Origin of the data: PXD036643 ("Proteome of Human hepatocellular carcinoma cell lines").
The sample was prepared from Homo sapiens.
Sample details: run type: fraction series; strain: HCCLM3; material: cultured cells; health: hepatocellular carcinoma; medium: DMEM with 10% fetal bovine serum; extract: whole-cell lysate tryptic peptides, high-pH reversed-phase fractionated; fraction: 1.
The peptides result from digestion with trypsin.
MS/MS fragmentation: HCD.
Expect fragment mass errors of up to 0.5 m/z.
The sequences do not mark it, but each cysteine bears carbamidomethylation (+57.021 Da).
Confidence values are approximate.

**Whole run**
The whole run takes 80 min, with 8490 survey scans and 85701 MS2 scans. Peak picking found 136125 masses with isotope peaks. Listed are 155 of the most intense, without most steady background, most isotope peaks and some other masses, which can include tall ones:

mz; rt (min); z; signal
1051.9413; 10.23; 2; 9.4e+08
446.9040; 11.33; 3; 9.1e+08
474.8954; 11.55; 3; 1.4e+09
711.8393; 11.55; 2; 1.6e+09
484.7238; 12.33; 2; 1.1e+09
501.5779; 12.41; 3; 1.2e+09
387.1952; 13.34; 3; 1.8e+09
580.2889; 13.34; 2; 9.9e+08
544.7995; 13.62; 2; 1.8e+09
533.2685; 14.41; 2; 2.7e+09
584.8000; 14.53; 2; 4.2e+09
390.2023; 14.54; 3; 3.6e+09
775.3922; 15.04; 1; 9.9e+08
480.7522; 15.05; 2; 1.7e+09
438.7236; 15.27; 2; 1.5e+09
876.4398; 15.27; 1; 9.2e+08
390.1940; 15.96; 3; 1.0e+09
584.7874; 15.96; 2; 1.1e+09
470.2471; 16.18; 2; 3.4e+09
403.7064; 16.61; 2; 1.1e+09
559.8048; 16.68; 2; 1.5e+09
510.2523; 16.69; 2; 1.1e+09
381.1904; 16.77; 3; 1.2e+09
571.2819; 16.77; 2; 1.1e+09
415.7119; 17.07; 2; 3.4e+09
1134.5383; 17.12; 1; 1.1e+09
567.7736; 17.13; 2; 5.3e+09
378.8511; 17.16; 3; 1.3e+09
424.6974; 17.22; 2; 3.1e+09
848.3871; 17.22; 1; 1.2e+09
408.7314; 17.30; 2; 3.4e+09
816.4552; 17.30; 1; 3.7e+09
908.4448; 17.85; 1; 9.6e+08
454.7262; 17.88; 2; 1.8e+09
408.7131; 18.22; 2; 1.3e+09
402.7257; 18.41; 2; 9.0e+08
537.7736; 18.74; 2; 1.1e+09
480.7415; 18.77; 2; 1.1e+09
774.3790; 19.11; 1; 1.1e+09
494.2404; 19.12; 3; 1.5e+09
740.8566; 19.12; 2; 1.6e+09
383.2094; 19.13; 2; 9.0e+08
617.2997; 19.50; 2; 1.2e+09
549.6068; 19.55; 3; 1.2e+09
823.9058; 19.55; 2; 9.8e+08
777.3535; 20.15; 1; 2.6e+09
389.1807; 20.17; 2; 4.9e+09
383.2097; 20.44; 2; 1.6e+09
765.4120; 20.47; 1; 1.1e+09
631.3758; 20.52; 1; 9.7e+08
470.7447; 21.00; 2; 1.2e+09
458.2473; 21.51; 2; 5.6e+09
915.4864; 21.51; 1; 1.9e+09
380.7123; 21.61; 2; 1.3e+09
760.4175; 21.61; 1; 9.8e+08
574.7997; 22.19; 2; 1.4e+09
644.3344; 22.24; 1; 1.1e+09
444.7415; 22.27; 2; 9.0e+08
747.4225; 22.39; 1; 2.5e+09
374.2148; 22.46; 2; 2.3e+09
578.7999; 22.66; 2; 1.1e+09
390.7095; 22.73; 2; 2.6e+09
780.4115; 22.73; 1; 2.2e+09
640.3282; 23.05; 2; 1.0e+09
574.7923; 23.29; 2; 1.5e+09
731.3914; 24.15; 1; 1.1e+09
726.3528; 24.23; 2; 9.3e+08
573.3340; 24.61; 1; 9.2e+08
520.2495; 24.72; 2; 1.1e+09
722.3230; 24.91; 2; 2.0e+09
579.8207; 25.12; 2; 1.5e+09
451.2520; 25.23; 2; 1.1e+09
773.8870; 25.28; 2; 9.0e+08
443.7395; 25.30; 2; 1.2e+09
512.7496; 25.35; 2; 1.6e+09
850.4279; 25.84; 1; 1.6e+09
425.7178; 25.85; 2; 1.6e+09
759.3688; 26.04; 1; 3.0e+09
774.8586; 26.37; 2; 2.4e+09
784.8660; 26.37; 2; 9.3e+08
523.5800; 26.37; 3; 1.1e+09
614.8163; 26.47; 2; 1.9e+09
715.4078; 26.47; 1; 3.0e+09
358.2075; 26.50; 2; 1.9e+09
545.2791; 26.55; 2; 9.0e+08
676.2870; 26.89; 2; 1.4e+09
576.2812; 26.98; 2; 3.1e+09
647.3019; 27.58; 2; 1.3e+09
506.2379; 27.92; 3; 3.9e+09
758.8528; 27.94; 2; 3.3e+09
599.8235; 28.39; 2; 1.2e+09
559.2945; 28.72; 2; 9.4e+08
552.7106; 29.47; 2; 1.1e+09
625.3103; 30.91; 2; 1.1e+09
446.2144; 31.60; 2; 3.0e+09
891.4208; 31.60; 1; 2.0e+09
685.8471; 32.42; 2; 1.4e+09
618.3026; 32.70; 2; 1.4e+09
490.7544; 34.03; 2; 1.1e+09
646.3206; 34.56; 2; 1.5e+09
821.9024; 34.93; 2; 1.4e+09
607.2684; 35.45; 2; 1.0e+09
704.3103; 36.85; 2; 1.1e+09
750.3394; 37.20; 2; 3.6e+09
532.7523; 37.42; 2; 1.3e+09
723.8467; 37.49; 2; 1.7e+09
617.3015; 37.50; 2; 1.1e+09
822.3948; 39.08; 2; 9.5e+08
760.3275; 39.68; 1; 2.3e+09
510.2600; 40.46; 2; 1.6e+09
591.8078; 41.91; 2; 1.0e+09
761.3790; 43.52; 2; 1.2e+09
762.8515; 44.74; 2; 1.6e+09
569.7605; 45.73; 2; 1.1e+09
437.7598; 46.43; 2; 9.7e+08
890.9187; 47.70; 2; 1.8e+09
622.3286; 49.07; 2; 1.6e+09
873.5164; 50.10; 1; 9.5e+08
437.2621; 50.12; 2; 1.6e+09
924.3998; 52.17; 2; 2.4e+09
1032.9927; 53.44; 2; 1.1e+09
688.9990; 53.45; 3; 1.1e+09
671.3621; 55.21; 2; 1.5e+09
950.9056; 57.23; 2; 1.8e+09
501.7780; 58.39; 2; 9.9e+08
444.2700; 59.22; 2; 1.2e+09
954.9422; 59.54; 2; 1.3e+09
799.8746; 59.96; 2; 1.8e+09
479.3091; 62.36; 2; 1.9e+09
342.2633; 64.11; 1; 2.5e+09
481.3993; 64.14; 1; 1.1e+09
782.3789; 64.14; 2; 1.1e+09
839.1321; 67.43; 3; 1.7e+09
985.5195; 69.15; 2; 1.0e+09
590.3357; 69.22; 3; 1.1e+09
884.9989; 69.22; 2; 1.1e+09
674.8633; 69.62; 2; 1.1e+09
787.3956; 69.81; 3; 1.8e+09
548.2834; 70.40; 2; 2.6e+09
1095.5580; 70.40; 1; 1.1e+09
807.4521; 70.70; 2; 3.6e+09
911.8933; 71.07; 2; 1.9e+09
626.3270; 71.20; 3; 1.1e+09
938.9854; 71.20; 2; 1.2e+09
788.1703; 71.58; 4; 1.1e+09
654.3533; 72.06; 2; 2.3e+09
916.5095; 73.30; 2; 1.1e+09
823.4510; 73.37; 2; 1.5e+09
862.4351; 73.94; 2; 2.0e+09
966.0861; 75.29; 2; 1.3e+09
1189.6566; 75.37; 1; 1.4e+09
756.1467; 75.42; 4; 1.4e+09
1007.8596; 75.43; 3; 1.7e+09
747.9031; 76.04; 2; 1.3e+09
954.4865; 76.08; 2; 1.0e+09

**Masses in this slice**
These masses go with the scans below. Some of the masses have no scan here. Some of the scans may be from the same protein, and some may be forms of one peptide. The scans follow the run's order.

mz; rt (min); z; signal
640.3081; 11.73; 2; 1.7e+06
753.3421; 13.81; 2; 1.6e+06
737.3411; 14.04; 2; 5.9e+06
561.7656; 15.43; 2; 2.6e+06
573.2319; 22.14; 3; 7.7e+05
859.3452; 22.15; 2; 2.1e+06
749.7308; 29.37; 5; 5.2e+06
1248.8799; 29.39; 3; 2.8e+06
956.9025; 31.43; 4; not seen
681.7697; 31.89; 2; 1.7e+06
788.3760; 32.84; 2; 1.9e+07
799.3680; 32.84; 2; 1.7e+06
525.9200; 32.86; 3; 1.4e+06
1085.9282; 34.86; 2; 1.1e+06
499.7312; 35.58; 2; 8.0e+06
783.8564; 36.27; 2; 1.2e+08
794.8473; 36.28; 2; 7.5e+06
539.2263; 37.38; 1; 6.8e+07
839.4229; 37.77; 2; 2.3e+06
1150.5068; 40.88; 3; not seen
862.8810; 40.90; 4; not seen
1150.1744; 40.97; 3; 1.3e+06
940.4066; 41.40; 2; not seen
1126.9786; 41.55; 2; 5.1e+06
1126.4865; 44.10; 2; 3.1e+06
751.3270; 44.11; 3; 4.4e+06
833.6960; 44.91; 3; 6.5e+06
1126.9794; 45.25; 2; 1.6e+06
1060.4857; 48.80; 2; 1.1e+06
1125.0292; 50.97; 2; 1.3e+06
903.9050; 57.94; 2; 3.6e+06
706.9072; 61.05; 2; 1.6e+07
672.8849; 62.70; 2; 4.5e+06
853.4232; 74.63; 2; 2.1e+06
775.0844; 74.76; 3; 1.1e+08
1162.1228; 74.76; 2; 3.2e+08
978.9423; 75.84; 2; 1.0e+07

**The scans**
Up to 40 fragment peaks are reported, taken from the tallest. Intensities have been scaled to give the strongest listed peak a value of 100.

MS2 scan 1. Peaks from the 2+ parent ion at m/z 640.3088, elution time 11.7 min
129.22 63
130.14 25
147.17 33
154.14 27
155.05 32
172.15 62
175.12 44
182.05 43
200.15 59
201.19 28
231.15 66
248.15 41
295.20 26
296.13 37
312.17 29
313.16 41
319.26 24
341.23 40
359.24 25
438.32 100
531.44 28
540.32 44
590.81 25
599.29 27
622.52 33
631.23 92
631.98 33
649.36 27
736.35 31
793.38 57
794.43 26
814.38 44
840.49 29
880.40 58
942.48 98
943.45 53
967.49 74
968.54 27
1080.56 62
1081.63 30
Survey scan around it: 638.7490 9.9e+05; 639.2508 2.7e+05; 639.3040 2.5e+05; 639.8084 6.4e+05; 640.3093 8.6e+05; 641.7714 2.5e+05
Peak identities: 147.17: y1 | 172.15: a2 | 182.05: b2-18 | 200.15: b2 | 248.15: y2 | 295.20: b3-18 | 296.13: b3-17 | 313.16: b3 | 359.24: y3-18 | 649.36: y6 | 736.35: y7 | 793.38: y8 | 794.43: y8 M+1 | 880.40: y9 | 967.49: y10 | 968.54: y10 M+1 | 1080.56: y11 | 1081.63: y11 M+1
First choice: QALSSGSGSQETK (prob. 99%)
Protein: Serine/threonine-protein kinase OSR1 (OXSR1, O95747)

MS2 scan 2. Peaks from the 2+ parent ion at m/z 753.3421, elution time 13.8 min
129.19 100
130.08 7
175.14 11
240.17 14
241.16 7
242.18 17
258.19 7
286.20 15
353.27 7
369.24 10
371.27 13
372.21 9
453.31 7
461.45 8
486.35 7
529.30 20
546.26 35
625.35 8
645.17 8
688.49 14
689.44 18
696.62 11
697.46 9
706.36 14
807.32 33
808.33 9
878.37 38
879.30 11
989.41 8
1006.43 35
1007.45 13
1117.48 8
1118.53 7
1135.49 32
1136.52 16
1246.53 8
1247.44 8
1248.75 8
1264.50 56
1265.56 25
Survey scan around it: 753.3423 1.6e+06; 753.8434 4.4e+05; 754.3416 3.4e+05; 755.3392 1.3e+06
Peak identities: 175.14: y1 | 242.18: b2 | 353.27: b3-18 | 371.27: b3 | 529.30: b9^2+ or y4-17 | 546.26: y4 | 706.36: y5 | 807.32: y6 | 808.33: y6 M+1 | 878.37: y7 | 879.30: y7 M+1 | 989.41: y8-17 | 1006.43: y8 | 1007.45: y8 M+1 | 1117.48: y9-18 | 1135.49: y9 | 1136.52: y9 M+1 | 1246.53: y10-18 | 1264.50: y10 | 1265.56: y10 M+1
First choice: LKEEQATCPNCR (prob. 99%)
Protein: Zinc finger TRAF-type-containing protein 1 (ZFTRAF1, P0DTL6)

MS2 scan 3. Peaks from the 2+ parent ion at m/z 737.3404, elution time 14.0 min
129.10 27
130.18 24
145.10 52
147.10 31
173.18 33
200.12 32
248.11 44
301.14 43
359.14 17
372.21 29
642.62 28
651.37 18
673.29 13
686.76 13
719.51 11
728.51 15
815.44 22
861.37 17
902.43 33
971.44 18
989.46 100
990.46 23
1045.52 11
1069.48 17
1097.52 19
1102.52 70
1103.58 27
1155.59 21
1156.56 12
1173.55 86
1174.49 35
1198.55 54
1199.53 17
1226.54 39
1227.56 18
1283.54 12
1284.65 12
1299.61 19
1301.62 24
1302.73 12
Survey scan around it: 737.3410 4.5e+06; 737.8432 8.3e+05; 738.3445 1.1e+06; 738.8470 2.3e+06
Peak identities: 129.10: y1-18 | 145.10: a2 | 147.10: y1 | 173.18: b2 | 248.11: y2 | 301.14: b3 | 372.21: b4 | 651.37: y13^2+ | 686.76: y14^2+ | 728.51: p-18^2+ | 815.44: y8 | 902.43: y9 | 971.44: y10-18 | 989.46: y10 | 990.46: y10 M+1 | 1102.52: y11 | 1103.58: y11 M+1 | 1155.59: y12-18 | 1173.55: y12 | 1174.49: y12 M+1 | 1226.54: b13 | 1227.56: b13 M+1 | 1283.54: y13-18 | 1284.65: y13-18 M+1 | 1299.61: a14 | 1301.62: y13 | 1302.73: y13 M+1
First choice: TAQALSSGSGSQETK and a sodium ion in place of a proton (+21.982 Da), position not fixed by the fragments (prob. 90%)
Protein: Serine/threonine-protein kinase OSR1 (OXSR1, O95747)

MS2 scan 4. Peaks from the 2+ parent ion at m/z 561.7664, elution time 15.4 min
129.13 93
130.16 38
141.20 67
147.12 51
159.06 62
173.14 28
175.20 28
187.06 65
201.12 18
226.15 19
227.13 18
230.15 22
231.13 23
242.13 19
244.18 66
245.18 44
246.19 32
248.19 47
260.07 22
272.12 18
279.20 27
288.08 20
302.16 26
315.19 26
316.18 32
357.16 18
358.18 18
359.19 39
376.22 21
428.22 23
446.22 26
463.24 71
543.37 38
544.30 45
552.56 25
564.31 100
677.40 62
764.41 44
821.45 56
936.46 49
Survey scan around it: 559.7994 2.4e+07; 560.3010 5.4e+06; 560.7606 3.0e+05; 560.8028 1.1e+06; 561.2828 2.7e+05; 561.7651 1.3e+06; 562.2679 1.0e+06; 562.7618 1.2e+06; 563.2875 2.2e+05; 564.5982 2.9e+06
Peak identities: 129.13: y1-18 | 147.12: y1 | 159.06: a2 | 187.06: b2 | 230.15: y2-18 | 231.13: y2-17 | 248.19: y2 | 302.16: b3 | 359.19: b4 | 376.22: y3 | 428.22: b5-18 | 446.22: b5 or y4-17 | 463.24: y4 | 564.31: y5 | 677.40: y6 | 764.41: y7 | 821.45: y8 | 936.46: y9
First choice: ADDGSLTSQTK (prob. 99%)
Protein: E3 ubiquitin-protein ligase HECW2 (HECW2, Q9P2P5)

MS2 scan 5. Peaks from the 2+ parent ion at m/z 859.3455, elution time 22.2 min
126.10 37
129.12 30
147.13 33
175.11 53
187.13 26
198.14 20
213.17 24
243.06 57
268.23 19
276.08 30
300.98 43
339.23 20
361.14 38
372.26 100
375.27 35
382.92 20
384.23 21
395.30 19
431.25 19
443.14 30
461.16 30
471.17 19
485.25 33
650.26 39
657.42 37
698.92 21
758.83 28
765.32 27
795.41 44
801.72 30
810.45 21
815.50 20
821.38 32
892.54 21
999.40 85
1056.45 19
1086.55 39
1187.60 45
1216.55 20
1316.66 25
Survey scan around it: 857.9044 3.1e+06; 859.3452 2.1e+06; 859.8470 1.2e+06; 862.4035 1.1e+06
Peak identities: 175.11: y1 | 187.13: b2 | 300.98: b3 | 361.14: y2 | 384.23: b4-18 | 650.26: y4 | 765.32: y5 | 999.40: y7 | 1086.55: y8 | 1187.60: y9 | 1316.66: y10
First choice: GENTETSPHDCEWR (prob. 99%)
Protein: Host cell factor 2 (HCFC2, Q9Y5Z7)

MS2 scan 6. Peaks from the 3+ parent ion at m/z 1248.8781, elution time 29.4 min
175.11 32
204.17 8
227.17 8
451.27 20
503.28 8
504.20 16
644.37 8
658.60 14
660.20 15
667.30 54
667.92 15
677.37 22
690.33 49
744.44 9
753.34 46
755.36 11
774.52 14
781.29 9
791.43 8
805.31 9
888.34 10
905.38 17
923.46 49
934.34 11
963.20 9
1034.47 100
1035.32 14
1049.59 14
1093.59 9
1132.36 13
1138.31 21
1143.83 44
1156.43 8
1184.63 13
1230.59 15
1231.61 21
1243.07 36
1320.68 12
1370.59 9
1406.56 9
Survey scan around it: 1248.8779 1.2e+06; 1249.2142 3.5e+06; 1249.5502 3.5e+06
Peak identities: 175.11: y1 | 504.20: y5 | 667.30: y12^2+ | 690.33: y7 | 753.34: y14^2+ | 781.29: y22^3+ | 805.31: y8 | 888.34: y17^2+ | 923.46: y18^2+ | 934.34: y9 | 1049.59: y20^2+ | 1143.83: y33^3+ | 1243.07: p-18^3+ | 1406.56: b27^2+
First choice: SLDGAEFSRPASVSENHDAGPDGDKRDEDGESGGQR (prob. 90%)
Protein: Band 4.1-like protein 1 (EPB41L1, Q9H4G0)

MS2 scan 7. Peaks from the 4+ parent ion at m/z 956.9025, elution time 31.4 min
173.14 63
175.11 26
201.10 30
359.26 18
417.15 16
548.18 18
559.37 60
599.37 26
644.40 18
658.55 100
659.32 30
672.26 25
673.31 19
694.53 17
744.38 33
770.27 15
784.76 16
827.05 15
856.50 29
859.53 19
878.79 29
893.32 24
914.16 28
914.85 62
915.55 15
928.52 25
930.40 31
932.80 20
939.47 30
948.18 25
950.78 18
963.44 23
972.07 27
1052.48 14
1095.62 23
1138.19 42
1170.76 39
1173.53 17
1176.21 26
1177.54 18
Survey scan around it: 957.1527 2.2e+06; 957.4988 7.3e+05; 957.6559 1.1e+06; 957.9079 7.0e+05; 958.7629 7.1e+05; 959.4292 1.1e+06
Relative to scan 6, the neutral mass is about 79.97 Da heavier. The peaks in common include that scan's y1. Shifted by that mass, divided by the ion's charge: that scan's y7 to 770.27, y33^3+ to 1170.76.
Peak identities: 173.14: a2 | 175.11: y1 | 201.10: b2 | 417.15: y4 | 658.55: y12-98^2+ | 672.26: y7-98 | 744.38: y14-98^2+ | 770.27: y7 | 914.85: y18-98^2+ | 932.80: p-98^4+ | 950.78: b18^2+ | 963.44: b9 or y18^2+ | 972.07: y19-98^2+ | 1170.76: y33^3+
First choice: SLDGAEFSRPASVSENHDAGPDGDKRDEDGES(ph)GGQR (prob. 85%)
Protein: Band 4.1-like protein 1 (EPB41L1, Q9H4G0)

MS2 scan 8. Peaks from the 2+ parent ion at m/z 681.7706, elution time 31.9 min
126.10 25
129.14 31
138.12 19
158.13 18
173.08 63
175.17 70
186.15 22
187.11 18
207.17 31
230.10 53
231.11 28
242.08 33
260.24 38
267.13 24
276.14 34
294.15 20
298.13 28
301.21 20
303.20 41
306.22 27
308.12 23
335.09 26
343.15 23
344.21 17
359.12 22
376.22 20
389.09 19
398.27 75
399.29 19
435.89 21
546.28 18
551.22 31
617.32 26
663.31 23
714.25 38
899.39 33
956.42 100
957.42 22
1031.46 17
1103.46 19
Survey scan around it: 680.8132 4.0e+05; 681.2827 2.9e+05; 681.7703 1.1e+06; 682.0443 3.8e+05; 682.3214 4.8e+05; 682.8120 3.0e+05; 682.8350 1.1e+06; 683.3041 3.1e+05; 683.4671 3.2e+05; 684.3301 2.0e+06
Peak identities: 158.13: y1-17 | 173.08: b2 | 175.17: y1 | 242.08: b3-18 | 260.24: b3 | 335.09: y2 | 389.09: b4-18 | 551.22: y4 | 714.25: y5 | 899.39: y7 | 956.42: y8 | 957.42: y8 M+1 | 1103.46: y9
First choice: N(deam)GSFGGQYSECR (prob. 98%)
Protein: A-kinase anchor protein 8 (AKAP8, O43823)

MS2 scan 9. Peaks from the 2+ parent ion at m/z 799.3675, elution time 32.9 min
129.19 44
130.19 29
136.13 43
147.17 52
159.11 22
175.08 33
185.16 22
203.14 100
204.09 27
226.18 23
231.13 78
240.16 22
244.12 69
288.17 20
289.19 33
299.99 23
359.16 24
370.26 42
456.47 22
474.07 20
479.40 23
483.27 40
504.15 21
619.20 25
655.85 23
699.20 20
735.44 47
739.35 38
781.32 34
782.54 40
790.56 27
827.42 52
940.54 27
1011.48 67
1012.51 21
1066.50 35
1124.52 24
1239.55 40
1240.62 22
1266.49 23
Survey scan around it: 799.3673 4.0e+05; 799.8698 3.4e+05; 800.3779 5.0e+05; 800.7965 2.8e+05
Peak identities: 129.19: y1-18 | 147.17: y1 | 203.14: a2 | 231.13: b2 | 359.16: b3 | 474.07: b4 | 790.56: p-18^2+ | 827.42: y8 | 940.54: y9 | 1011.48: y10 | 1012.51: y10 M+1 | 1066.50: b10 | 1124.52: y11 | 1239.55: y12 | 1240.62: y12 M+1 | 1266.49: b12
First choice: TEQDLALGTDAEGQK with a sodium ion in place of a proton (+21.982 Da) (unlocalised) (prob. 90%)
Protein: Syntaxin-binding protein 3 (STXBP3, O00186)

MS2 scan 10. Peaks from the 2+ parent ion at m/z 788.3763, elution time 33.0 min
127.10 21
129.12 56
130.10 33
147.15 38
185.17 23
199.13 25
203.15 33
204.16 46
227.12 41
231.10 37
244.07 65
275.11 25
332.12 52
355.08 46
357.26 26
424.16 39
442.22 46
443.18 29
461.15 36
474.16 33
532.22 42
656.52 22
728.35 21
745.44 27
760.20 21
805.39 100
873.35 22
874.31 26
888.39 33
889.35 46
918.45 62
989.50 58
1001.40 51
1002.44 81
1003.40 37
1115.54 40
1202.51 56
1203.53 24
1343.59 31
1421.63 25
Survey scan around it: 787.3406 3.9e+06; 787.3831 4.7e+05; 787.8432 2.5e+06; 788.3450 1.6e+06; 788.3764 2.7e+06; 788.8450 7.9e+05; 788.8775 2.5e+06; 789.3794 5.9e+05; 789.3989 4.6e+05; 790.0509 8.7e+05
Against scan 9, this peptide measures about 21.98 Da lighter. Shared peaks include that scan's b2, b4 and y1. Moved by the same mass: that scan's y8 to 805.39, y9 to 918.45, y10 to 989.50.
Peak identities: 129.12: y1-18 | 147.15: y1 | 203.15: a2 | 231.10: b2 | 275.11: y2 | 332.12: y3 | 461.15: y4 | 474.16: b4 | 532.22: y5 | 805.39: y8 | 918.45: y9 | 989.50: y10 | 1115.54: b11
First choice: TEQDLALGTDAEGQK (prob. 99%)
Protein: Syntaxin-binding protein 3 (STXBP3, O00186)

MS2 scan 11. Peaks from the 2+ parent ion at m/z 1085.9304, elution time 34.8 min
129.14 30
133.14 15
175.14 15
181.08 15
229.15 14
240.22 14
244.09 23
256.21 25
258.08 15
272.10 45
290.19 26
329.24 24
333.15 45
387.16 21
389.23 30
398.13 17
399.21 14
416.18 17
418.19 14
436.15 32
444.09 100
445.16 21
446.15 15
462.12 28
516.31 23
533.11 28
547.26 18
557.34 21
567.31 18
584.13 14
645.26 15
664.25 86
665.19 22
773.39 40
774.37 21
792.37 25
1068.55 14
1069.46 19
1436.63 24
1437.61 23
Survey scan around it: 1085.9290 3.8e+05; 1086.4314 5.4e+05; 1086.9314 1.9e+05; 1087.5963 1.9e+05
Peak identities: 129.14: y1-18 | 258.08: y2-18 | 272.10: b2-18 | 290.19: b2 | 418.19: y3-18 | 436.15: y3 | 444.09: b4-18 | 445.16: b4-18 M+1 | 462.12: b4 | 547.26: a5 | 557.34: b5-18 | 567.31: y4 | 664.25: y5 | 665.19: y5 M+1 | 792.37: y6 | 1436.63: y12 | 1437.61: y12 M+1
First choice: ECGDLCPGTMEEKPMCEK (prob. 90%)
Protein: Insulin-like growth factor 1 receptor (IGF1R, P08069)

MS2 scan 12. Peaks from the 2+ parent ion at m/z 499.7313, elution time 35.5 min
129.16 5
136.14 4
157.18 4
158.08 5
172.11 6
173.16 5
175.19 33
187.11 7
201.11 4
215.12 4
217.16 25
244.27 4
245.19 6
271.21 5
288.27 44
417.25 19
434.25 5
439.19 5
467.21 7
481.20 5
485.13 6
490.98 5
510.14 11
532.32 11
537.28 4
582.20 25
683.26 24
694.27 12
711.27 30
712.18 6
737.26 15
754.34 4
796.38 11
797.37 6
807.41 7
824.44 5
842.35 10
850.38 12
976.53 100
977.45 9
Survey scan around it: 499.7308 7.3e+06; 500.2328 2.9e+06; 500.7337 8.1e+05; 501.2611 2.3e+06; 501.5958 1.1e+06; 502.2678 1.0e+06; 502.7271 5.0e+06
Peak identities: 157.18: y1-18 | 158.08: y1-17 | 175.19: y1 | 217.16: a2 | 245.19: b2 | 271.21: y2-17 | 288.27: y2 or a3 | 417.25: y3 | 434.25: y7^2+ | 439.19: a4 | 467.21: b4 | 490.98: p-18^2+ | 532.32: y4 | 582.20: b5 | 683.26: y5 | 694.27: b6-17 | 711.27: b6 | 712.18: b6 M+1 | 737.26: y6-17 | 754.34: y6 | 796.38: a7 | 824.44: b7 | 850.38: y7-17
First choice: MLAEDELR and a sodium ion in place of a proton (+21.982 Da), position not fixed by the fragments (prob. 90%)
Protein: ADP-ribosylation factor 1 (ARF1, P84077) (or a close relative)

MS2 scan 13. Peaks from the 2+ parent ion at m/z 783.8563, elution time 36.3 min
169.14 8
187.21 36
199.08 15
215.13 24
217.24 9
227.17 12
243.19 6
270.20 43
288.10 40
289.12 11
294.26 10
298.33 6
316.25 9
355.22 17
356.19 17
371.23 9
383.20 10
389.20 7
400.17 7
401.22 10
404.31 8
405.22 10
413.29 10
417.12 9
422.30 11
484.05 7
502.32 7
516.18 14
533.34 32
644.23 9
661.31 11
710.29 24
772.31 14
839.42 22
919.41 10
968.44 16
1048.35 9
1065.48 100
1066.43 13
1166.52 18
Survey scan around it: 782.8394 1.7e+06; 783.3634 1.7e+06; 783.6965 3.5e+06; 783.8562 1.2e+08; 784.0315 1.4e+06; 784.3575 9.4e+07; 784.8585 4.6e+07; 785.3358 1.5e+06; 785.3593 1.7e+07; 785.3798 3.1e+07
Peak identities: 169.14: b2-18 | 187.21: b2 | 270.20: b3-18 | 288.10: b3 | 294.26: y2 | 383.20: b4-18 | 401.22: b4 | 404.31: y3-18 | 405.22: y3-17 | 422.30: y3 | 502.32: b5 | 533.34: y8^2+ or y4-17 | 710.29: y5 | 839.42: y6 | 968.44: y7 | 1065.48: y8 | 1066.43: y8 M+1 | 1166.52: y9
First choice: ADTLTPEECQQFK (prob. 99%)
Protein: Septin-7 (SEPTIN7, Q16181)

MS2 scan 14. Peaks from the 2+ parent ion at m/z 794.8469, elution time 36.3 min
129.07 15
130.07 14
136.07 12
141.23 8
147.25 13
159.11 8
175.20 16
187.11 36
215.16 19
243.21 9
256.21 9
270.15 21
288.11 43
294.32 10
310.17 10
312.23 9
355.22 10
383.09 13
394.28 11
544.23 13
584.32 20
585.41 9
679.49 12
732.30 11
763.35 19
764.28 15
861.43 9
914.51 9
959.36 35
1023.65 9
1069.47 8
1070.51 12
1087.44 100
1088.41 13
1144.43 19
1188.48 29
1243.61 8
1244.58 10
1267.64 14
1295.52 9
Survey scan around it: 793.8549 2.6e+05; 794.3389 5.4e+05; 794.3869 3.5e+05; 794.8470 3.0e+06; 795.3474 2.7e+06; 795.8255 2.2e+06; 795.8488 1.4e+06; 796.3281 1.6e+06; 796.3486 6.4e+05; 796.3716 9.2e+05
Against scan 13, this peptide measures about 21.98 Da heavier. Recurring here: scan 13's b2, b3 and y2. Moved by the same mass: that scan's y6 to 861.43, y8 to 1087.44, y9 to 1188.48.
Peak identities: 129.07: y1-18 | 147.25: y1 | 159.11: a2 | 187.11: b2 | 270.15: b3-18 | 288.11: b3 | 294.32: y2 | 383.09: b4-18 | 544.23: y8^2+ | 861.43: y6 | 1069.47: y8-18 | 1070.51: y8-17 | 1087.44: y8 | 1088.41: y8 M+1 | 1188.48: y9 | 1295.52: b11
First choice: ADTLTPEECQQFK plus a sodium ion in place of a proton (+21.982 Da), site not determined (prob. 90%)
Protein: Septin-7 (SEPTIN7, Q16181)

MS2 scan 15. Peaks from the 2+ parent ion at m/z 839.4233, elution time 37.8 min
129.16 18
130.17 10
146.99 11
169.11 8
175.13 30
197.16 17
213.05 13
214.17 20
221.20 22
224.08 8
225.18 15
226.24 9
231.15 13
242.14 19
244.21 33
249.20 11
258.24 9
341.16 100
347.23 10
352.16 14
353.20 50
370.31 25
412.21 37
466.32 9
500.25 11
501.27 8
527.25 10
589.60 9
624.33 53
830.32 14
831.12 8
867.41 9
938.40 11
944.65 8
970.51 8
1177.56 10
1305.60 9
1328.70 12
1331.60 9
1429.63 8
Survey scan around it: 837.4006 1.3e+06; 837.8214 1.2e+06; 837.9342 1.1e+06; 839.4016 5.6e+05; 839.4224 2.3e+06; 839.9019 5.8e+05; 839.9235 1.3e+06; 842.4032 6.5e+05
Peak identities: 129.16: y1-18 | 146.99: y1 | 214.17: a2 | 224.08: b2-18 | 225.18: b2-17 | 242.14: b2 | 244.21: y2 | 341.16: y3 | 352.16: b3-18 | 353.20: b3-17 | 370.31: b3 | 412.21: y4 | 466.32: b4-17 | 527.25: y5 | 624.33: y6 | 830.32: p-18^2+ | 867.41: y9 | 938.40: y10 | 1177.56: y12-18
First choice: QLQLQEAAGDPDAPPK (prob. 99%)
Protein: Zinc finger TRAF-type-containing protein 1 (ZFTRAF1, P0DTL6)

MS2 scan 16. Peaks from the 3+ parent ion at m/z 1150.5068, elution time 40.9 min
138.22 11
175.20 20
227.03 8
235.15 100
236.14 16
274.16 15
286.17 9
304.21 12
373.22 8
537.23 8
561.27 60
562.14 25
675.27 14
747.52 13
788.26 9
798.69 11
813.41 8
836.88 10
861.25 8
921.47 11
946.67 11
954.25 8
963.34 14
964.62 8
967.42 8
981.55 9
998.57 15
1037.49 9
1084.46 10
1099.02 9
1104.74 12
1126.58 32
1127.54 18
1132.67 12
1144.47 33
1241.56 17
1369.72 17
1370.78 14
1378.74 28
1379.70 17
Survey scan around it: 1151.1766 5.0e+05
Peak identities: 175.20: y1 | 235.15: b2 | 286.17: y2-18 | 304.21: y2 | 373.22: y3-18 | 561.27: y5 | 562.14: y5 M+1 | 675.27: b6-18 | 747.52: y7 | 836.88: b15-18^2+ | 963.34: y9 | 1037.49: y18^2+ | 1104.74: b19^2+ or y29^3+ | 1126.58: y10 | 1127.54: y10 M+1 | 1144.47: p-18^3+ | 1241.56: y11 | 1369.72: y12 | 1370.78: y12 M+1
First choice: HPSQQDTRPAEQSLDMEEKDYSEADGLSER via the M+1 peak (prob. 90%)
Protein: Band 4.1-like protein 1 (EPB41L1, Q9H4G0)

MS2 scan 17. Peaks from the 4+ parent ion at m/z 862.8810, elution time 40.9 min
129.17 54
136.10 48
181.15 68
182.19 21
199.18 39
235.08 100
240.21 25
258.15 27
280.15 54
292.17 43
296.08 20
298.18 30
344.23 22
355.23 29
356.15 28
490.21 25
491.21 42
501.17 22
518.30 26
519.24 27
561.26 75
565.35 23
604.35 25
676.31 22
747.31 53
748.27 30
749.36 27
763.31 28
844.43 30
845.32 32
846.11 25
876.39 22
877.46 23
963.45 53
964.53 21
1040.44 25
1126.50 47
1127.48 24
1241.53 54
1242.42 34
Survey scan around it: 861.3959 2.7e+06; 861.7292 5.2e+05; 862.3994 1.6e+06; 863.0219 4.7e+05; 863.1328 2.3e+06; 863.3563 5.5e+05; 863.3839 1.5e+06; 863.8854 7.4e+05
Peak identities: 136.10: imm(Y) | 235.08: b2 | 561.26: y5 | 676.31: y6 | 747.31: y7 | 748.27: y7 M+1 | 876.39: y8 | 963.45: y9 | 964.53: y9 M+1 | 1040.44: b18^2+ | 1126.50: y10 | 1127.48: y10 M+1 | 1241.53: y11 | 1242.42: y11 M+1
First choice: HPSQQDTRPAEQSLDMEEKDYSEADGLSER (prob. 90%)
Protein: Band 4.1-like protein 1 (EPB41L1, Q9H4G0)

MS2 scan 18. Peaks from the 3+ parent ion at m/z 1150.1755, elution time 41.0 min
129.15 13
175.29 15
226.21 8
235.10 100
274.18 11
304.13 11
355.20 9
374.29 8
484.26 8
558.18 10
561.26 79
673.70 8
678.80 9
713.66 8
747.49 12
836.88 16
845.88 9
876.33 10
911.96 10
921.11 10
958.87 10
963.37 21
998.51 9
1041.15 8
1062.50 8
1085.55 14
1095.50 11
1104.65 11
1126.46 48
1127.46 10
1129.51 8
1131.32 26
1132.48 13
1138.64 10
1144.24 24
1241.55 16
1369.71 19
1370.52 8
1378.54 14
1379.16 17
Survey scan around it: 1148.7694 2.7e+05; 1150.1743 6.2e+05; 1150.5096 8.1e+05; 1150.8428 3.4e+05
Same neutral mass as scan 17, at another charge and at about the same time. Recurring here: scan 17's b2, y5, y7, y8, y9, y10 and y11.
Peak identities: 175.29: y1 | 235.10: b2 | 304.13: y2 | 561.26: y5 | 747.49: y7 | 836.88: b15-18^2+ | 845.88: b15^2+ | 876.33: y8 | 963.37: y9 | 1095.50: b19-18^2+ | 1104.65: b19^2+ or y29^3+ | 1126.46: y10 | 1127.46: y10 M+1 | 1144.24: p-18^3+ | 1241.55: y11 | 1369.71: y12 or y24-18^2+
First choice: HPSQQDTRPAEQSLDMEEKDYSEADGLSER (prob. 90%)
Protein: Band 4.1-like protein 1 (EPB41L1, Q9H4G0)

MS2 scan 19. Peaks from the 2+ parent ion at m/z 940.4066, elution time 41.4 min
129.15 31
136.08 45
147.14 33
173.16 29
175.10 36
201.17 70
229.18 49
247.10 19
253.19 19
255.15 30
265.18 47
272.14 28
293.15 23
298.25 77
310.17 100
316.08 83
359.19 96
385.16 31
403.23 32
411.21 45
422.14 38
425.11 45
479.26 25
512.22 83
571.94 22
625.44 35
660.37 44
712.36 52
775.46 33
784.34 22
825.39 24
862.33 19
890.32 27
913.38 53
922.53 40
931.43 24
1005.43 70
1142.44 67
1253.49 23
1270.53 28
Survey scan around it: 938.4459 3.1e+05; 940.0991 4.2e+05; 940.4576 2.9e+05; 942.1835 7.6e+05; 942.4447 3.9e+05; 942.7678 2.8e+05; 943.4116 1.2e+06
Peak identities: 136.08: imm(Y) | 175.10: y1 | 255.15: y2-17 | 265.18: a2 | 272.14: y2 | 293.15: b2 | 359.19: y3 | 422.14: b3-18 | 479.26: b4-18 | 571.94: y10^2+ | 660.37: y6 | 775.46: y7 | 890.32: y8 | 931.43: p-18^2+ | 1005.43: y9 | 1142.44: y10 | 1253.49: y11-17 | 1270.53: y11
First choice: EYFGLQHDDDSVDSPR (prob. 99%)
Protein: Tyrosine-protein phosphatase non-receptor type 3 (PTPN3, P26045)

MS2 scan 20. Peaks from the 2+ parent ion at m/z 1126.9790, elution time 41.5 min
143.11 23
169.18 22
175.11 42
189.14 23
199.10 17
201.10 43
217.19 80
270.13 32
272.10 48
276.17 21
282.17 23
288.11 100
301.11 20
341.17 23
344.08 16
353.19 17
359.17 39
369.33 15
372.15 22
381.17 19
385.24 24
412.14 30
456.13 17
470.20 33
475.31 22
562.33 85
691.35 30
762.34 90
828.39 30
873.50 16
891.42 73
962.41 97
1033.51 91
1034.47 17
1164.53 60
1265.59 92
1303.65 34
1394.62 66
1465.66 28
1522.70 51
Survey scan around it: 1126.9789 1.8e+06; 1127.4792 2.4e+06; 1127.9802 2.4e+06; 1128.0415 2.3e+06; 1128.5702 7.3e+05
Peak identities: 175.11: y1 | 189.14: a2 | 199.10: b2-18 | 217.19: b2 | 270.13: b3-18 | 276.17: y2 | 288.11: b3 | 341.17: b4-18 | 359.17: b4 | 470.20: b5-18 | 475.31: y4 | 562.33: y5 | 691.35: y6 | 762.34: y7 | 873.50: y8-18 | 891.42: y8 | 962.41: y9 | 1033.51: y10 | 1034.47: y10 M+1 | 1164.53: y11 | 1265.59: y12 | 1394.62: y13 | 1465.66: y14 | 1522.70: y15
First choice: SEAAEAGN(deam)GAETMAAEAESAQTR (prob. 35%)
Protein: A-kinase anchor protein 8 (AKAP8, O43823), if the peptide is right

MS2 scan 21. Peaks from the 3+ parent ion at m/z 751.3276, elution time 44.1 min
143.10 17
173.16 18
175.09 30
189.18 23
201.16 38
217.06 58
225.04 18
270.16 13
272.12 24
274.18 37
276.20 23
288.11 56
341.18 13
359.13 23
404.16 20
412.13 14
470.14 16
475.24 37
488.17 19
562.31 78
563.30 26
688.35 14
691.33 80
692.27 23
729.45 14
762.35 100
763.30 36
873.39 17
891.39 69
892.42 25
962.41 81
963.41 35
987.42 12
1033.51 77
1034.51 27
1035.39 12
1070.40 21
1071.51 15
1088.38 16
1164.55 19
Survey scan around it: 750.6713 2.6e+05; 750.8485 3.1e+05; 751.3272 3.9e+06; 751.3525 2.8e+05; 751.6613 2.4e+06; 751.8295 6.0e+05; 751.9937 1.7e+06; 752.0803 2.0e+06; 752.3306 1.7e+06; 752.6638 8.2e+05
Peak identities: 175.09: y1 | 217.06: b2 | 270.16: b3-18 | 276.20: y2 | 288.11: b3 | 341.18: b4-18 | 359.13: b4 | 404.16: y3 | 470.14: b5-18 | 475.24: y4 | 488.17: b5 | 562.31: y5 | 563.30: y5 M+1 | 691.33: y6 | 692.27: y6 M+1 | 762.35: y7 | 763.30: y7 M+1 | 873.39: y8-18 | 891.39: y8 | 892.42: y8 M+1 | 962.41: y9 | 963.41: y9 M+1 | 987.42: b11 | 1033.51: y10 | 1034.51: y10 M+1 | 1070.40: b12-18 | 1071.51: b12-18 M+1 | 1088.38: b12 | 1164.55: y11
First choice: SEAAEAGNGAETMAAEAESAQTR (prob. 99%)
Protein: A-kinase anchor protein 8 (AKAP8, O43823)

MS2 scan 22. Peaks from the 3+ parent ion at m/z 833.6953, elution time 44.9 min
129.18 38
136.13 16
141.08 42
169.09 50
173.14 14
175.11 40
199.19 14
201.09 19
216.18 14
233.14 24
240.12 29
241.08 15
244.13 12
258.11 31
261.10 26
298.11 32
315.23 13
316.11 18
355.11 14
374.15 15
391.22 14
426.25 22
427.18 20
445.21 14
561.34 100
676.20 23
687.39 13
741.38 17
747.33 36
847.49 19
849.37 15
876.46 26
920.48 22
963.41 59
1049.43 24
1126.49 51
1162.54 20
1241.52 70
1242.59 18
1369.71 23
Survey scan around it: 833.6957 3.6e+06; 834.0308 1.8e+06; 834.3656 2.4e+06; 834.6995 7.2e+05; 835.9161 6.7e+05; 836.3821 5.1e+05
Compared with scan 17, the neutral mass is about 949.43 Da lighter. Shared peaks include that scan's y5, y7, y8, y9, y10 and y11.
Peak identities: 136.13: imm(Y) | 141.08: a2 | 169.09: b2 | 175.11: y1 | 298.11: b3 | 374.15: y3-17 or y7^2+ | 391.22: y3 | 426.25: b4 | 561.34: y5 | 687.39: b12^2+ | 741.38: b7 | 747.33: y7 | 876.46: y8 | 963.41: y9 | 1126.49: y10 | 1241.52: y11 | 1242.59: y11 M+1 | 1369.71: y12
First choice: PAEQSLDMEEKDYSEADGLSER (prob. 99%)
Protein: Band 4.1-like protein 1 (EPB41L1, Q9H4G0)

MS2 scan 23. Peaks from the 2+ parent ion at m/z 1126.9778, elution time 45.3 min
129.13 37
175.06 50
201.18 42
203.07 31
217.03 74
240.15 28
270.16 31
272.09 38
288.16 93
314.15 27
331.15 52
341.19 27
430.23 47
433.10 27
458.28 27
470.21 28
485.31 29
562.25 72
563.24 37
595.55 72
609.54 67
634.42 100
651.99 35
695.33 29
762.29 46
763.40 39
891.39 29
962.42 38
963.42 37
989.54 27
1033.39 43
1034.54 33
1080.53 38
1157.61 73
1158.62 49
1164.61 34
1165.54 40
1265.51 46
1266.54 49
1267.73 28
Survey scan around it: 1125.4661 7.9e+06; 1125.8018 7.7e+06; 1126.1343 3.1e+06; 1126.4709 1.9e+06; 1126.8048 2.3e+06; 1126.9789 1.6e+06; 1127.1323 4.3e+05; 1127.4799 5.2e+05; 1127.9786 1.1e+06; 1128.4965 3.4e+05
Peak identities: 175.06: y1 | 217.03: b2 | 270.16: b3-18 | 288.16: b3 | 331.15: a4 | 341.19: b4-18 | 458.28: y4-17 | 470.21: b5-18 | 562.25: y5 | 762.29: y7 | 891.39: y8 | 962.42: y9 | 1033.39: y10 | 1034.54: y10 M+1 | 1164.61: y11 | 1265.51: y12
First choice: SEAAEAGN(deam)GAETMAAEAESAQTR (prob. 40%)
Protein: A-kinase anchor protein 8 (AKAP8, O43823), if the peptide is right

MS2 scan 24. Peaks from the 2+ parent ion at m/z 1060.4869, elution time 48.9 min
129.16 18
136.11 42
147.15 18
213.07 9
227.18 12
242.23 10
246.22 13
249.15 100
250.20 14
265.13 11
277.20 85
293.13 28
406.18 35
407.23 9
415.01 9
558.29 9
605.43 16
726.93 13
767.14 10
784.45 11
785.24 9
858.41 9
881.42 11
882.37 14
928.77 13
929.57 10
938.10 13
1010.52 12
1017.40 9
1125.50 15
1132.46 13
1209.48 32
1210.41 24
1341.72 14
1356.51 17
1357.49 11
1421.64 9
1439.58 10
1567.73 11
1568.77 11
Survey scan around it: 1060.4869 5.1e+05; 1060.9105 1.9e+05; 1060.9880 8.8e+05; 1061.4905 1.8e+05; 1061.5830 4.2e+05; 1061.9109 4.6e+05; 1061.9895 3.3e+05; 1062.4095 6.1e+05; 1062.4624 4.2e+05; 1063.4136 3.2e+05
Peak identities: 129.16: y1-18 | 136.11: imm(Y) | 147.15: y1 | 246.22: y2 | 249.15: a2 | 277.20: b2 | 406.18: b3 | 407.23: b3 M+1 | 726.93: y12-18^2+ | 784.45: y13^2+ | 881.42: b14^2+ | 938.10: b15^2+ | 1125.50: y9 | 1132.46: b9 | 1341.72: y11 | 1567.73: y13 | 1568.77: y13 M+1
First choice: IYEFPETDDEEENKLVK plus a sodium ion in place of a proton (+21.982 Da), site not determined (prob. 90%)
Protein: Septin-7 (SEPTIN7, Q16181)

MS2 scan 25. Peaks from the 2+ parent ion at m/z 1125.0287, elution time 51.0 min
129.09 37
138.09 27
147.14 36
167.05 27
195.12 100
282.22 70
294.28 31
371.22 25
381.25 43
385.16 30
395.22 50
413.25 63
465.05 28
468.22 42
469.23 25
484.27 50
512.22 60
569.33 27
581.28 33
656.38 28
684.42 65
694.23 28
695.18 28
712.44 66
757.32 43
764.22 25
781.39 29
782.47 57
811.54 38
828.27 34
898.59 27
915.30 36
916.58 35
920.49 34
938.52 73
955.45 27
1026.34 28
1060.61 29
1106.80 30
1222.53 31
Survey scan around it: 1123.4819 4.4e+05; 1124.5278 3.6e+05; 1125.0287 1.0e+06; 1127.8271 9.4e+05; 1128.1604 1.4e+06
Peak identities: 129.09: y1-18 | 147.14: y1 | 167.05: a2 | 195.12: b2 | 282.22: b3 | 294.28: y2 | 381.25: y3 | 395.22: b4-18 | 413.25: b4 | 468.22: y4 | 484.27: a5 | 512.22: b5 | 569.33: y5 | 581.28: b6-18 | 656.38: y6 | 684.42: a7 | 694.23: b7-18 | 712.44: b7 | 757.32: y7 | 811.54: b8 | 828.27: y8 | 898.59: b9 | 915.30: y9 | 955.45: b10 | 1026.34: b11 | 1060.61: y10-18 | 1222.53: y12
First choice: HGSMVSLVSGASGYSATSTSSFK via the M+1 peak (prob. 99%)
Protein: Ceramide transfer protein (CERT1, Q9Y5P4)

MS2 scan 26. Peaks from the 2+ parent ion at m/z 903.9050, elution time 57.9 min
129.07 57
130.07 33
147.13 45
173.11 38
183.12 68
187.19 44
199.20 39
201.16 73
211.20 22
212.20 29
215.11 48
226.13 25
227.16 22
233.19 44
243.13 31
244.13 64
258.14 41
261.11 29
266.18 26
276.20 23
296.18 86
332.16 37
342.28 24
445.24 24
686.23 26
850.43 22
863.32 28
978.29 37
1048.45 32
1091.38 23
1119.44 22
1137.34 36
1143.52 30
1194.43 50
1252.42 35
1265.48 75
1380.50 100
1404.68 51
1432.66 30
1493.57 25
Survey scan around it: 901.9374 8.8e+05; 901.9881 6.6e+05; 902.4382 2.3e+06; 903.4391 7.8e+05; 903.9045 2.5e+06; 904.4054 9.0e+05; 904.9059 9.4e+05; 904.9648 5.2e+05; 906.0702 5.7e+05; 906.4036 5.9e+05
Peak identities: 129.07: y1-18 | 147.13: y1 | 173.11: a2 | 183.12: b2-18 | 201.16: b2 | 258.14: y2-18 | 276.20: y2 | 296.18: b3-18 | 686.23: y5 | 978.29: y7 | 1194.43: y9 | 1265.48: y10 | 1380.50: y11 | 1432.66: b12 | 1493.57: y12
First choice: VTLLDASEYECEVEK, carrying a sodium ion in place of a proton (+21.982 Da) at an undetermined site (prob. 90%)
Protein: Band 4.1-like protein 1 (EPB41L1, Q9H4G0)

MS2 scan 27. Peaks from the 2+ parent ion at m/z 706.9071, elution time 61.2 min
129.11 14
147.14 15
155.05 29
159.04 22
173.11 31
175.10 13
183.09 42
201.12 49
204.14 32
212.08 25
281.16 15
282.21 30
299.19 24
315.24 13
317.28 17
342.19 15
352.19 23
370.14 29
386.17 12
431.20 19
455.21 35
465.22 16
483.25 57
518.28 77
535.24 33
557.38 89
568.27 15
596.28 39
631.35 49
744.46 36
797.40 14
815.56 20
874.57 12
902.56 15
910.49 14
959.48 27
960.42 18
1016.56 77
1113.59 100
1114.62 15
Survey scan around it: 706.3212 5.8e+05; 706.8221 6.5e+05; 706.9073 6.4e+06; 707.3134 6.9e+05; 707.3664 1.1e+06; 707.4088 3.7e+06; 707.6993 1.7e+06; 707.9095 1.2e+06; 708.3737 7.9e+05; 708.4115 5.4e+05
Peak identities: 129.11: y1-18 | 147.14: y1 | 173.11: a2 | 183.09: b2-18 | 201.12: b2 | 204.14: y2 | 282.21: b3-18 | 299.19: y3-18 | 317.28: y3 | 431.20: y4 | 483.25: a6 | 518.28: y5 | 557.38: y12^2+ | 631.35: y6 | 744.46: y7 | 797.40: y8-18 | 815.56: y8 | 902.56: y9 | 959.48: y10 | 960.42: y10 M+1 | 1016.56: y11 | 1113.59: y12 | 1114.62: y12 M+1
First choice: ISVPGGSALISNLGK (prob. 99%)
Protein: Host cell factor 1 (HCFC1, P51610)

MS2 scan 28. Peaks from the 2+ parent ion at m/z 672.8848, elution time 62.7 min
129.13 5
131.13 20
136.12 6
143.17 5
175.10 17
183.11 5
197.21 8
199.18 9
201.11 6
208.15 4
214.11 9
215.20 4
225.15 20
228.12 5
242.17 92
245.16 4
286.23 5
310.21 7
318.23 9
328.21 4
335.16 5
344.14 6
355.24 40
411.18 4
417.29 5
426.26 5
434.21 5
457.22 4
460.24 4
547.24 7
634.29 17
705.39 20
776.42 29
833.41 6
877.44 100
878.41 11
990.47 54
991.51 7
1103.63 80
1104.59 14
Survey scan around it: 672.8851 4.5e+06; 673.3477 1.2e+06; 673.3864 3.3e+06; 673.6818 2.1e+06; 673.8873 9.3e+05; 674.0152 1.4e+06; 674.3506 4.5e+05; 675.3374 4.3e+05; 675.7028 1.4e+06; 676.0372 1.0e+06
Peak identities: 175.10: y1 | 214.11: a2 | 225.15: b2-17 | 242.17: b2 | 318.23: y2-17 | 335.16: y2 | 344.14: y6-18^2+ | 355.24: b3 | 417.29: y3-17 | 434.21: y3 | 547.24: y4 | 634.29: y5 | 705.39: y6 | 776.42: y7 | 877.44: y8 | 878.41: y8 M+1 | 990.47: y9 | 991.51: y9 M+1 | 1103.63: y10 | 1104.59: y10 M+1
First choice: IQLITAASLVCR (prob. 99%)
Protein: RuvB-like 2 (RUVBL2, Q9Y230)

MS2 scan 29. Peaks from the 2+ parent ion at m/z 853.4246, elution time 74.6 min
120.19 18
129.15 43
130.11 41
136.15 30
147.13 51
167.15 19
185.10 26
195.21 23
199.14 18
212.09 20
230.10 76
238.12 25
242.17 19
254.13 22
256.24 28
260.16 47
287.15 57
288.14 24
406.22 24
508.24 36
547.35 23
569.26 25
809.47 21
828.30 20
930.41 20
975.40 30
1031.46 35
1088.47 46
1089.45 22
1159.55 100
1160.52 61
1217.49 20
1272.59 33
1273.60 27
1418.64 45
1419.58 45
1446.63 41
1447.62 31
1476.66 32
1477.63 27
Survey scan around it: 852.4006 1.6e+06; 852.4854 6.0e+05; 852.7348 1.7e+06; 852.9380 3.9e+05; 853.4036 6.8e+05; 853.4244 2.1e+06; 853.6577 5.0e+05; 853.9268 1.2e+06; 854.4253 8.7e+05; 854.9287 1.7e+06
Peak identities: 120.19: imm(F) | 129.15: y1-18 | 147.13: y1 | 212.09: b2-18 | 230.10: b2 | 242.17: y2-18 | 260.16: y2 | 287.15: b3 | 406.22: a4 | 547.35: y5 or b5 | 828.30: y8 | 975.40: y9 | 1088.47: y10 | 1089.45: y10 M+1 | 1159.55: y11 | 1160.52: y11 M+1 | 1272.59: y12 | 1273.60: y12 M+1 | 1446.63: b14 | 1447.62: b14 M+1 | 1476.66: y14 | 1477.63: y14 M+1
First choice: TQGFLALFSGDTGEIK with a sodium ion in place of a proton (+21.982 Da) (unlocalised) (prob. 90%)
Protein: RuvB-like 2 (RUVBL2, Q9Y230)

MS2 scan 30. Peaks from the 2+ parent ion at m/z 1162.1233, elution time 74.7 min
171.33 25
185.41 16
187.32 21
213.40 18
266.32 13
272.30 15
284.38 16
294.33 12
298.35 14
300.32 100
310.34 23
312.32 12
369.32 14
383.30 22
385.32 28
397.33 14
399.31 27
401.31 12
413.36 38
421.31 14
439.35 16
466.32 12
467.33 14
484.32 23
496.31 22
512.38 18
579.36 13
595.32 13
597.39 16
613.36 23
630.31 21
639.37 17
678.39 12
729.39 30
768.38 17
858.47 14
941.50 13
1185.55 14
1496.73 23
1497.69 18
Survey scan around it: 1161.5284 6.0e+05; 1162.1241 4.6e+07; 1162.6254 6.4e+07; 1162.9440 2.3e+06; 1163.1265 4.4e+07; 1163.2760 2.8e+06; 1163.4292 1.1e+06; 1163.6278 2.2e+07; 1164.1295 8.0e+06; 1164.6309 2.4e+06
Peak identities: 171.33: b2 | 272.30: a3 | 300.32: b3 | 310.34: y2 | 385.32: a4 | 413.36: b4 | 421.31: y3-18 | 439.35: y3 | 484.32: a5 | 512.38: b5 | 595.32: b6-18 | 613.36: b6 | 639.37: y5 | 768.38: y6 | 1185.55: y10 | 1496.73: y13 | 1497.69: y13 M+1
First choice: LGEIVTTIPTIGFNVETVEYK (prob. 99%)
Protein: ADP-ribosylation factor 1 (ARF1, P84077) (or a close relative)

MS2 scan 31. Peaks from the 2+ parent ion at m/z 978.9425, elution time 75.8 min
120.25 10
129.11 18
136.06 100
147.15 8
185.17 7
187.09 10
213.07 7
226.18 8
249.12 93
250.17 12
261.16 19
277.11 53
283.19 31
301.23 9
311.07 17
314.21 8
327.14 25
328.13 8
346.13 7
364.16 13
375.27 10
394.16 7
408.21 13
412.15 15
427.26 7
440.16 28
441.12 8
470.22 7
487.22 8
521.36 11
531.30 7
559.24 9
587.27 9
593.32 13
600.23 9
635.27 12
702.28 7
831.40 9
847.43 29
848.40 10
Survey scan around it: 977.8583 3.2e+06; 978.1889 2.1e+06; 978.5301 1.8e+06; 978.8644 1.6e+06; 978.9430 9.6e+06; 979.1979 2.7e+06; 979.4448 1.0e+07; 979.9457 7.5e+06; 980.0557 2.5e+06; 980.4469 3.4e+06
Peak identities: 129.11: y1-18 | 147.15: y1 | 249.12: a2 | 261.16: y2 | 277.11: b2 | 408.21: y3 | 412.15: a3 | 440.16: b3 | 441.12: b3 M+1 | 521.36: y4 | 559.24: a4 | 587.27: b4 | 635.27: y5 or y10^2+ | 847.43: y7 | 848.40: y7 M+1
First choice: YIYFTDFCPDNLFNK (prob. 99%)
Protein: Syntaxin-binding protein 3 (STXBP3, O00186)

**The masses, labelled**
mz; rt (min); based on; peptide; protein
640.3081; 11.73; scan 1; QALSSGSGSQETK; OXSR1
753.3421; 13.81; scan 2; LKEEQATCPNCR; ZFTRAF1
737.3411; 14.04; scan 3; TAQALSSGSGSQETK + a sodium ion in place of a proton (+21.982 Da) (site open); OXSR1
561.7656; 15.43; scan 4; ADDGSLTSQTK; HECW2
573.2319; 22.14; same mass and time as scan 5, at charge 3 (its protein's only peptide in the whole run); GENTETSPHDCEWR; HCFC2 (rests on one peptide)
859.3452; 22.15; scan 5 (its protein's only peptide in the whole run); GENTETSPHDCEWR; HCFC2 (rests on one peptide)
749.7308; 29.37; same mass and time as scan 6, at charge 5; SLDGAEFSRPASVSENHDAGPDGDKRDEDGESGGQR; EPB41L1
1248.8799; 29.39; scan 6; SLDGAEFSRPASVSENHDAGPDGDKRDEDGESGGQR; EPB41L1
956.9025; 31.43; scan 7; SLDGAEFSRPASVSENHDAGPDGDKRDEDGES(ph)GGQR; EPB41L1
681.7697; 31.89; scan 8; N(deam)GSFGGQYSECR; AKAP8
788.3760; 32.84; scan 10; TEQDLALGTDAEGQK; STXBP3
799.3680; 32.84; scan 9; TEQDLALGTDAEGQK, carrying a sodium ion in place of a proton (+21.982 Da) at an undetermined site; STXBP3
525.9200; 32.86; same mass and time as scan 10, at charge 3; TEQDLALGTDAEGQK; STXBP3
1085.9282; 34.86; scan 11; ECGDLCPGTMEEKPMCEK; IGF1R
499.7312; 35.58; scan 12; MLAEDELR plus a sodium ion in place of a proton (+21.982 Da), site not determined; ARF1 (or a close relative)
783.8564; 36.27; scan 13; ADTLTPEECQQFK; SEPTIN7
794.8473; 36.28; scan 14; ADTLTPEECQQFK plus a sodium ion in place of a proton (+21.982 Da), site not determined; SEPTIN7
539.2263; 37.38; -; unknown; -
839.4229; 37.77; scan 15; QLQLQEAAGDPDAPPK; ZFTRAF1
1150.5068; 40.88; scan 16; HPSQQDTRPAEQSLDMEEKDYSEADGLSER via the M+1 peak; EPB41L1
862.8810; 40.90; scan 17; HPSQQDTRPAEQSLDMEEKDYSEADGLSER; EPB41L1
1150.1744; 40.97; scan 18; HPSQQDTRPAEQSLDMEEKDYSEADGLSER; EPB41L1
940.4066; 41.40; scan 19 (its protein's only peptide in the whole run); EYFGLQHDDDSVDSPR; PTPN3 (rests on one peptide)
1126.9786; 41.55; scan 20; SEAAEAGN(deam)GAETMAAEAESAQTR (only a guess); AKAP8, if the peptide is right
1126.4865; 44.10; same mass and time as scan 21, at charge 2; SEAAEAGNGAETMAAEAESAQTR; AKAP8
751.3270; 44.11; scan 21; SEAAEAGNGAETMAAEAESAQTR; AKAP8
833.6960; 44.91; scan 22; PAEQSLDMEEKDYSEADGLSER; EPB41L1
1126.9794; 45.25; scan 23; SEAAEAGN(deam)GAETMAAEAESAQTR (only a guess); AKAP8, if the peptide is right
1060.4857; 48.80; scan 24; IYEFPETDDEEENKLVK with a sodium ion in place of a proton (+21.982 Da) (unlocalised); SEPTIN7
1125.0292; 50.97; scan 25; HGSMVSLVSGASGYSATSTSSFK via the M+1 peak; CERT1
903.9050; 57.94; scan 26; VTLLDASEYECEVEK and a sodium ion in place of a proton (+21.982 Da), position not fixed by the fragments; EPB41L1
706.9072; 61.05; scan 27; ISVPGGSALISNLGK; HCFC1
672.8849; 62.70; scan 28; IQLITAASLVCR; RUVBL2
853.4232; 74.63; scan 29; TQGFLALFSGDTGEIK, carrying a sodium ion in place of a proton (+21.982 Da) at an undetermined site; RUVBL2
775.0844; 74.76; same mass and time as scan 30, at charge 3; LGEIVTTIPTIGFNVETVEYK; ARF1 (or a close relative)
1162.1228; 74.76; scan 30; LGEIVTTIPTIGFNVETVEYK; ARF1 (or a close relative)
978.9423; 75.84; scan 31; YIYFTDFCPDNLFNK; STXBP3

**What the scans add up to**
- Scans 1 and 3: 2 peptides of Serine/threonine-protein kinase OSR1 (OXSR1, O95747). These scans cover residues 417-431 of its 527 residues.
- Scans 2 and 15: 2 peptides of Zinc finger TRAF-type-containing protein 1 (ZFTRAF1, P0DTL6). These scans cover residues 63-78 and 145-156 of its 404 residues.
- Scans 6, 7, 16, 17, 18, 22 and 26: 4 peptides of Band 4.1-like protein 1 (EPB41L1, Q9H4G0). These scans cover residues 48-77, 101-115 and 430-465 of its 881 residues.
- Scans 8 and 21: 2 peptides of A-kinase anchor protein 8 (AKAP8, O43823). These scans cover residues 163-174 and 644-666 of its 692 residues. Scans 20 and 23 may belong here too.
- Scans 9, 10 and 31: 2 peptides of Syntaxin-binding protein 3 (STXBP3, O00186). These scans cover residues 107-121 and 368-382 of its 592 residues.
- Scans 12 and 30: 2 peptides of ADP-ribosylation factor 1 (ARF1, P84077). These scans cover residues 39-59 and 110-117 of its 181 residues. Each could also come from a close relative.
- Scans 13, 14 and 24: 2 peptides of Septin-7 (SEPTIN7, Q16181). These scans cover residues 196-208 and 222-238 of its 437 residues.
- Scans 28 and 29: 2 peptides of RuvB-like 2 (RUVBL2, Q9Y230). These scans cover residues 254-269 and 403-414 of its 463 residues.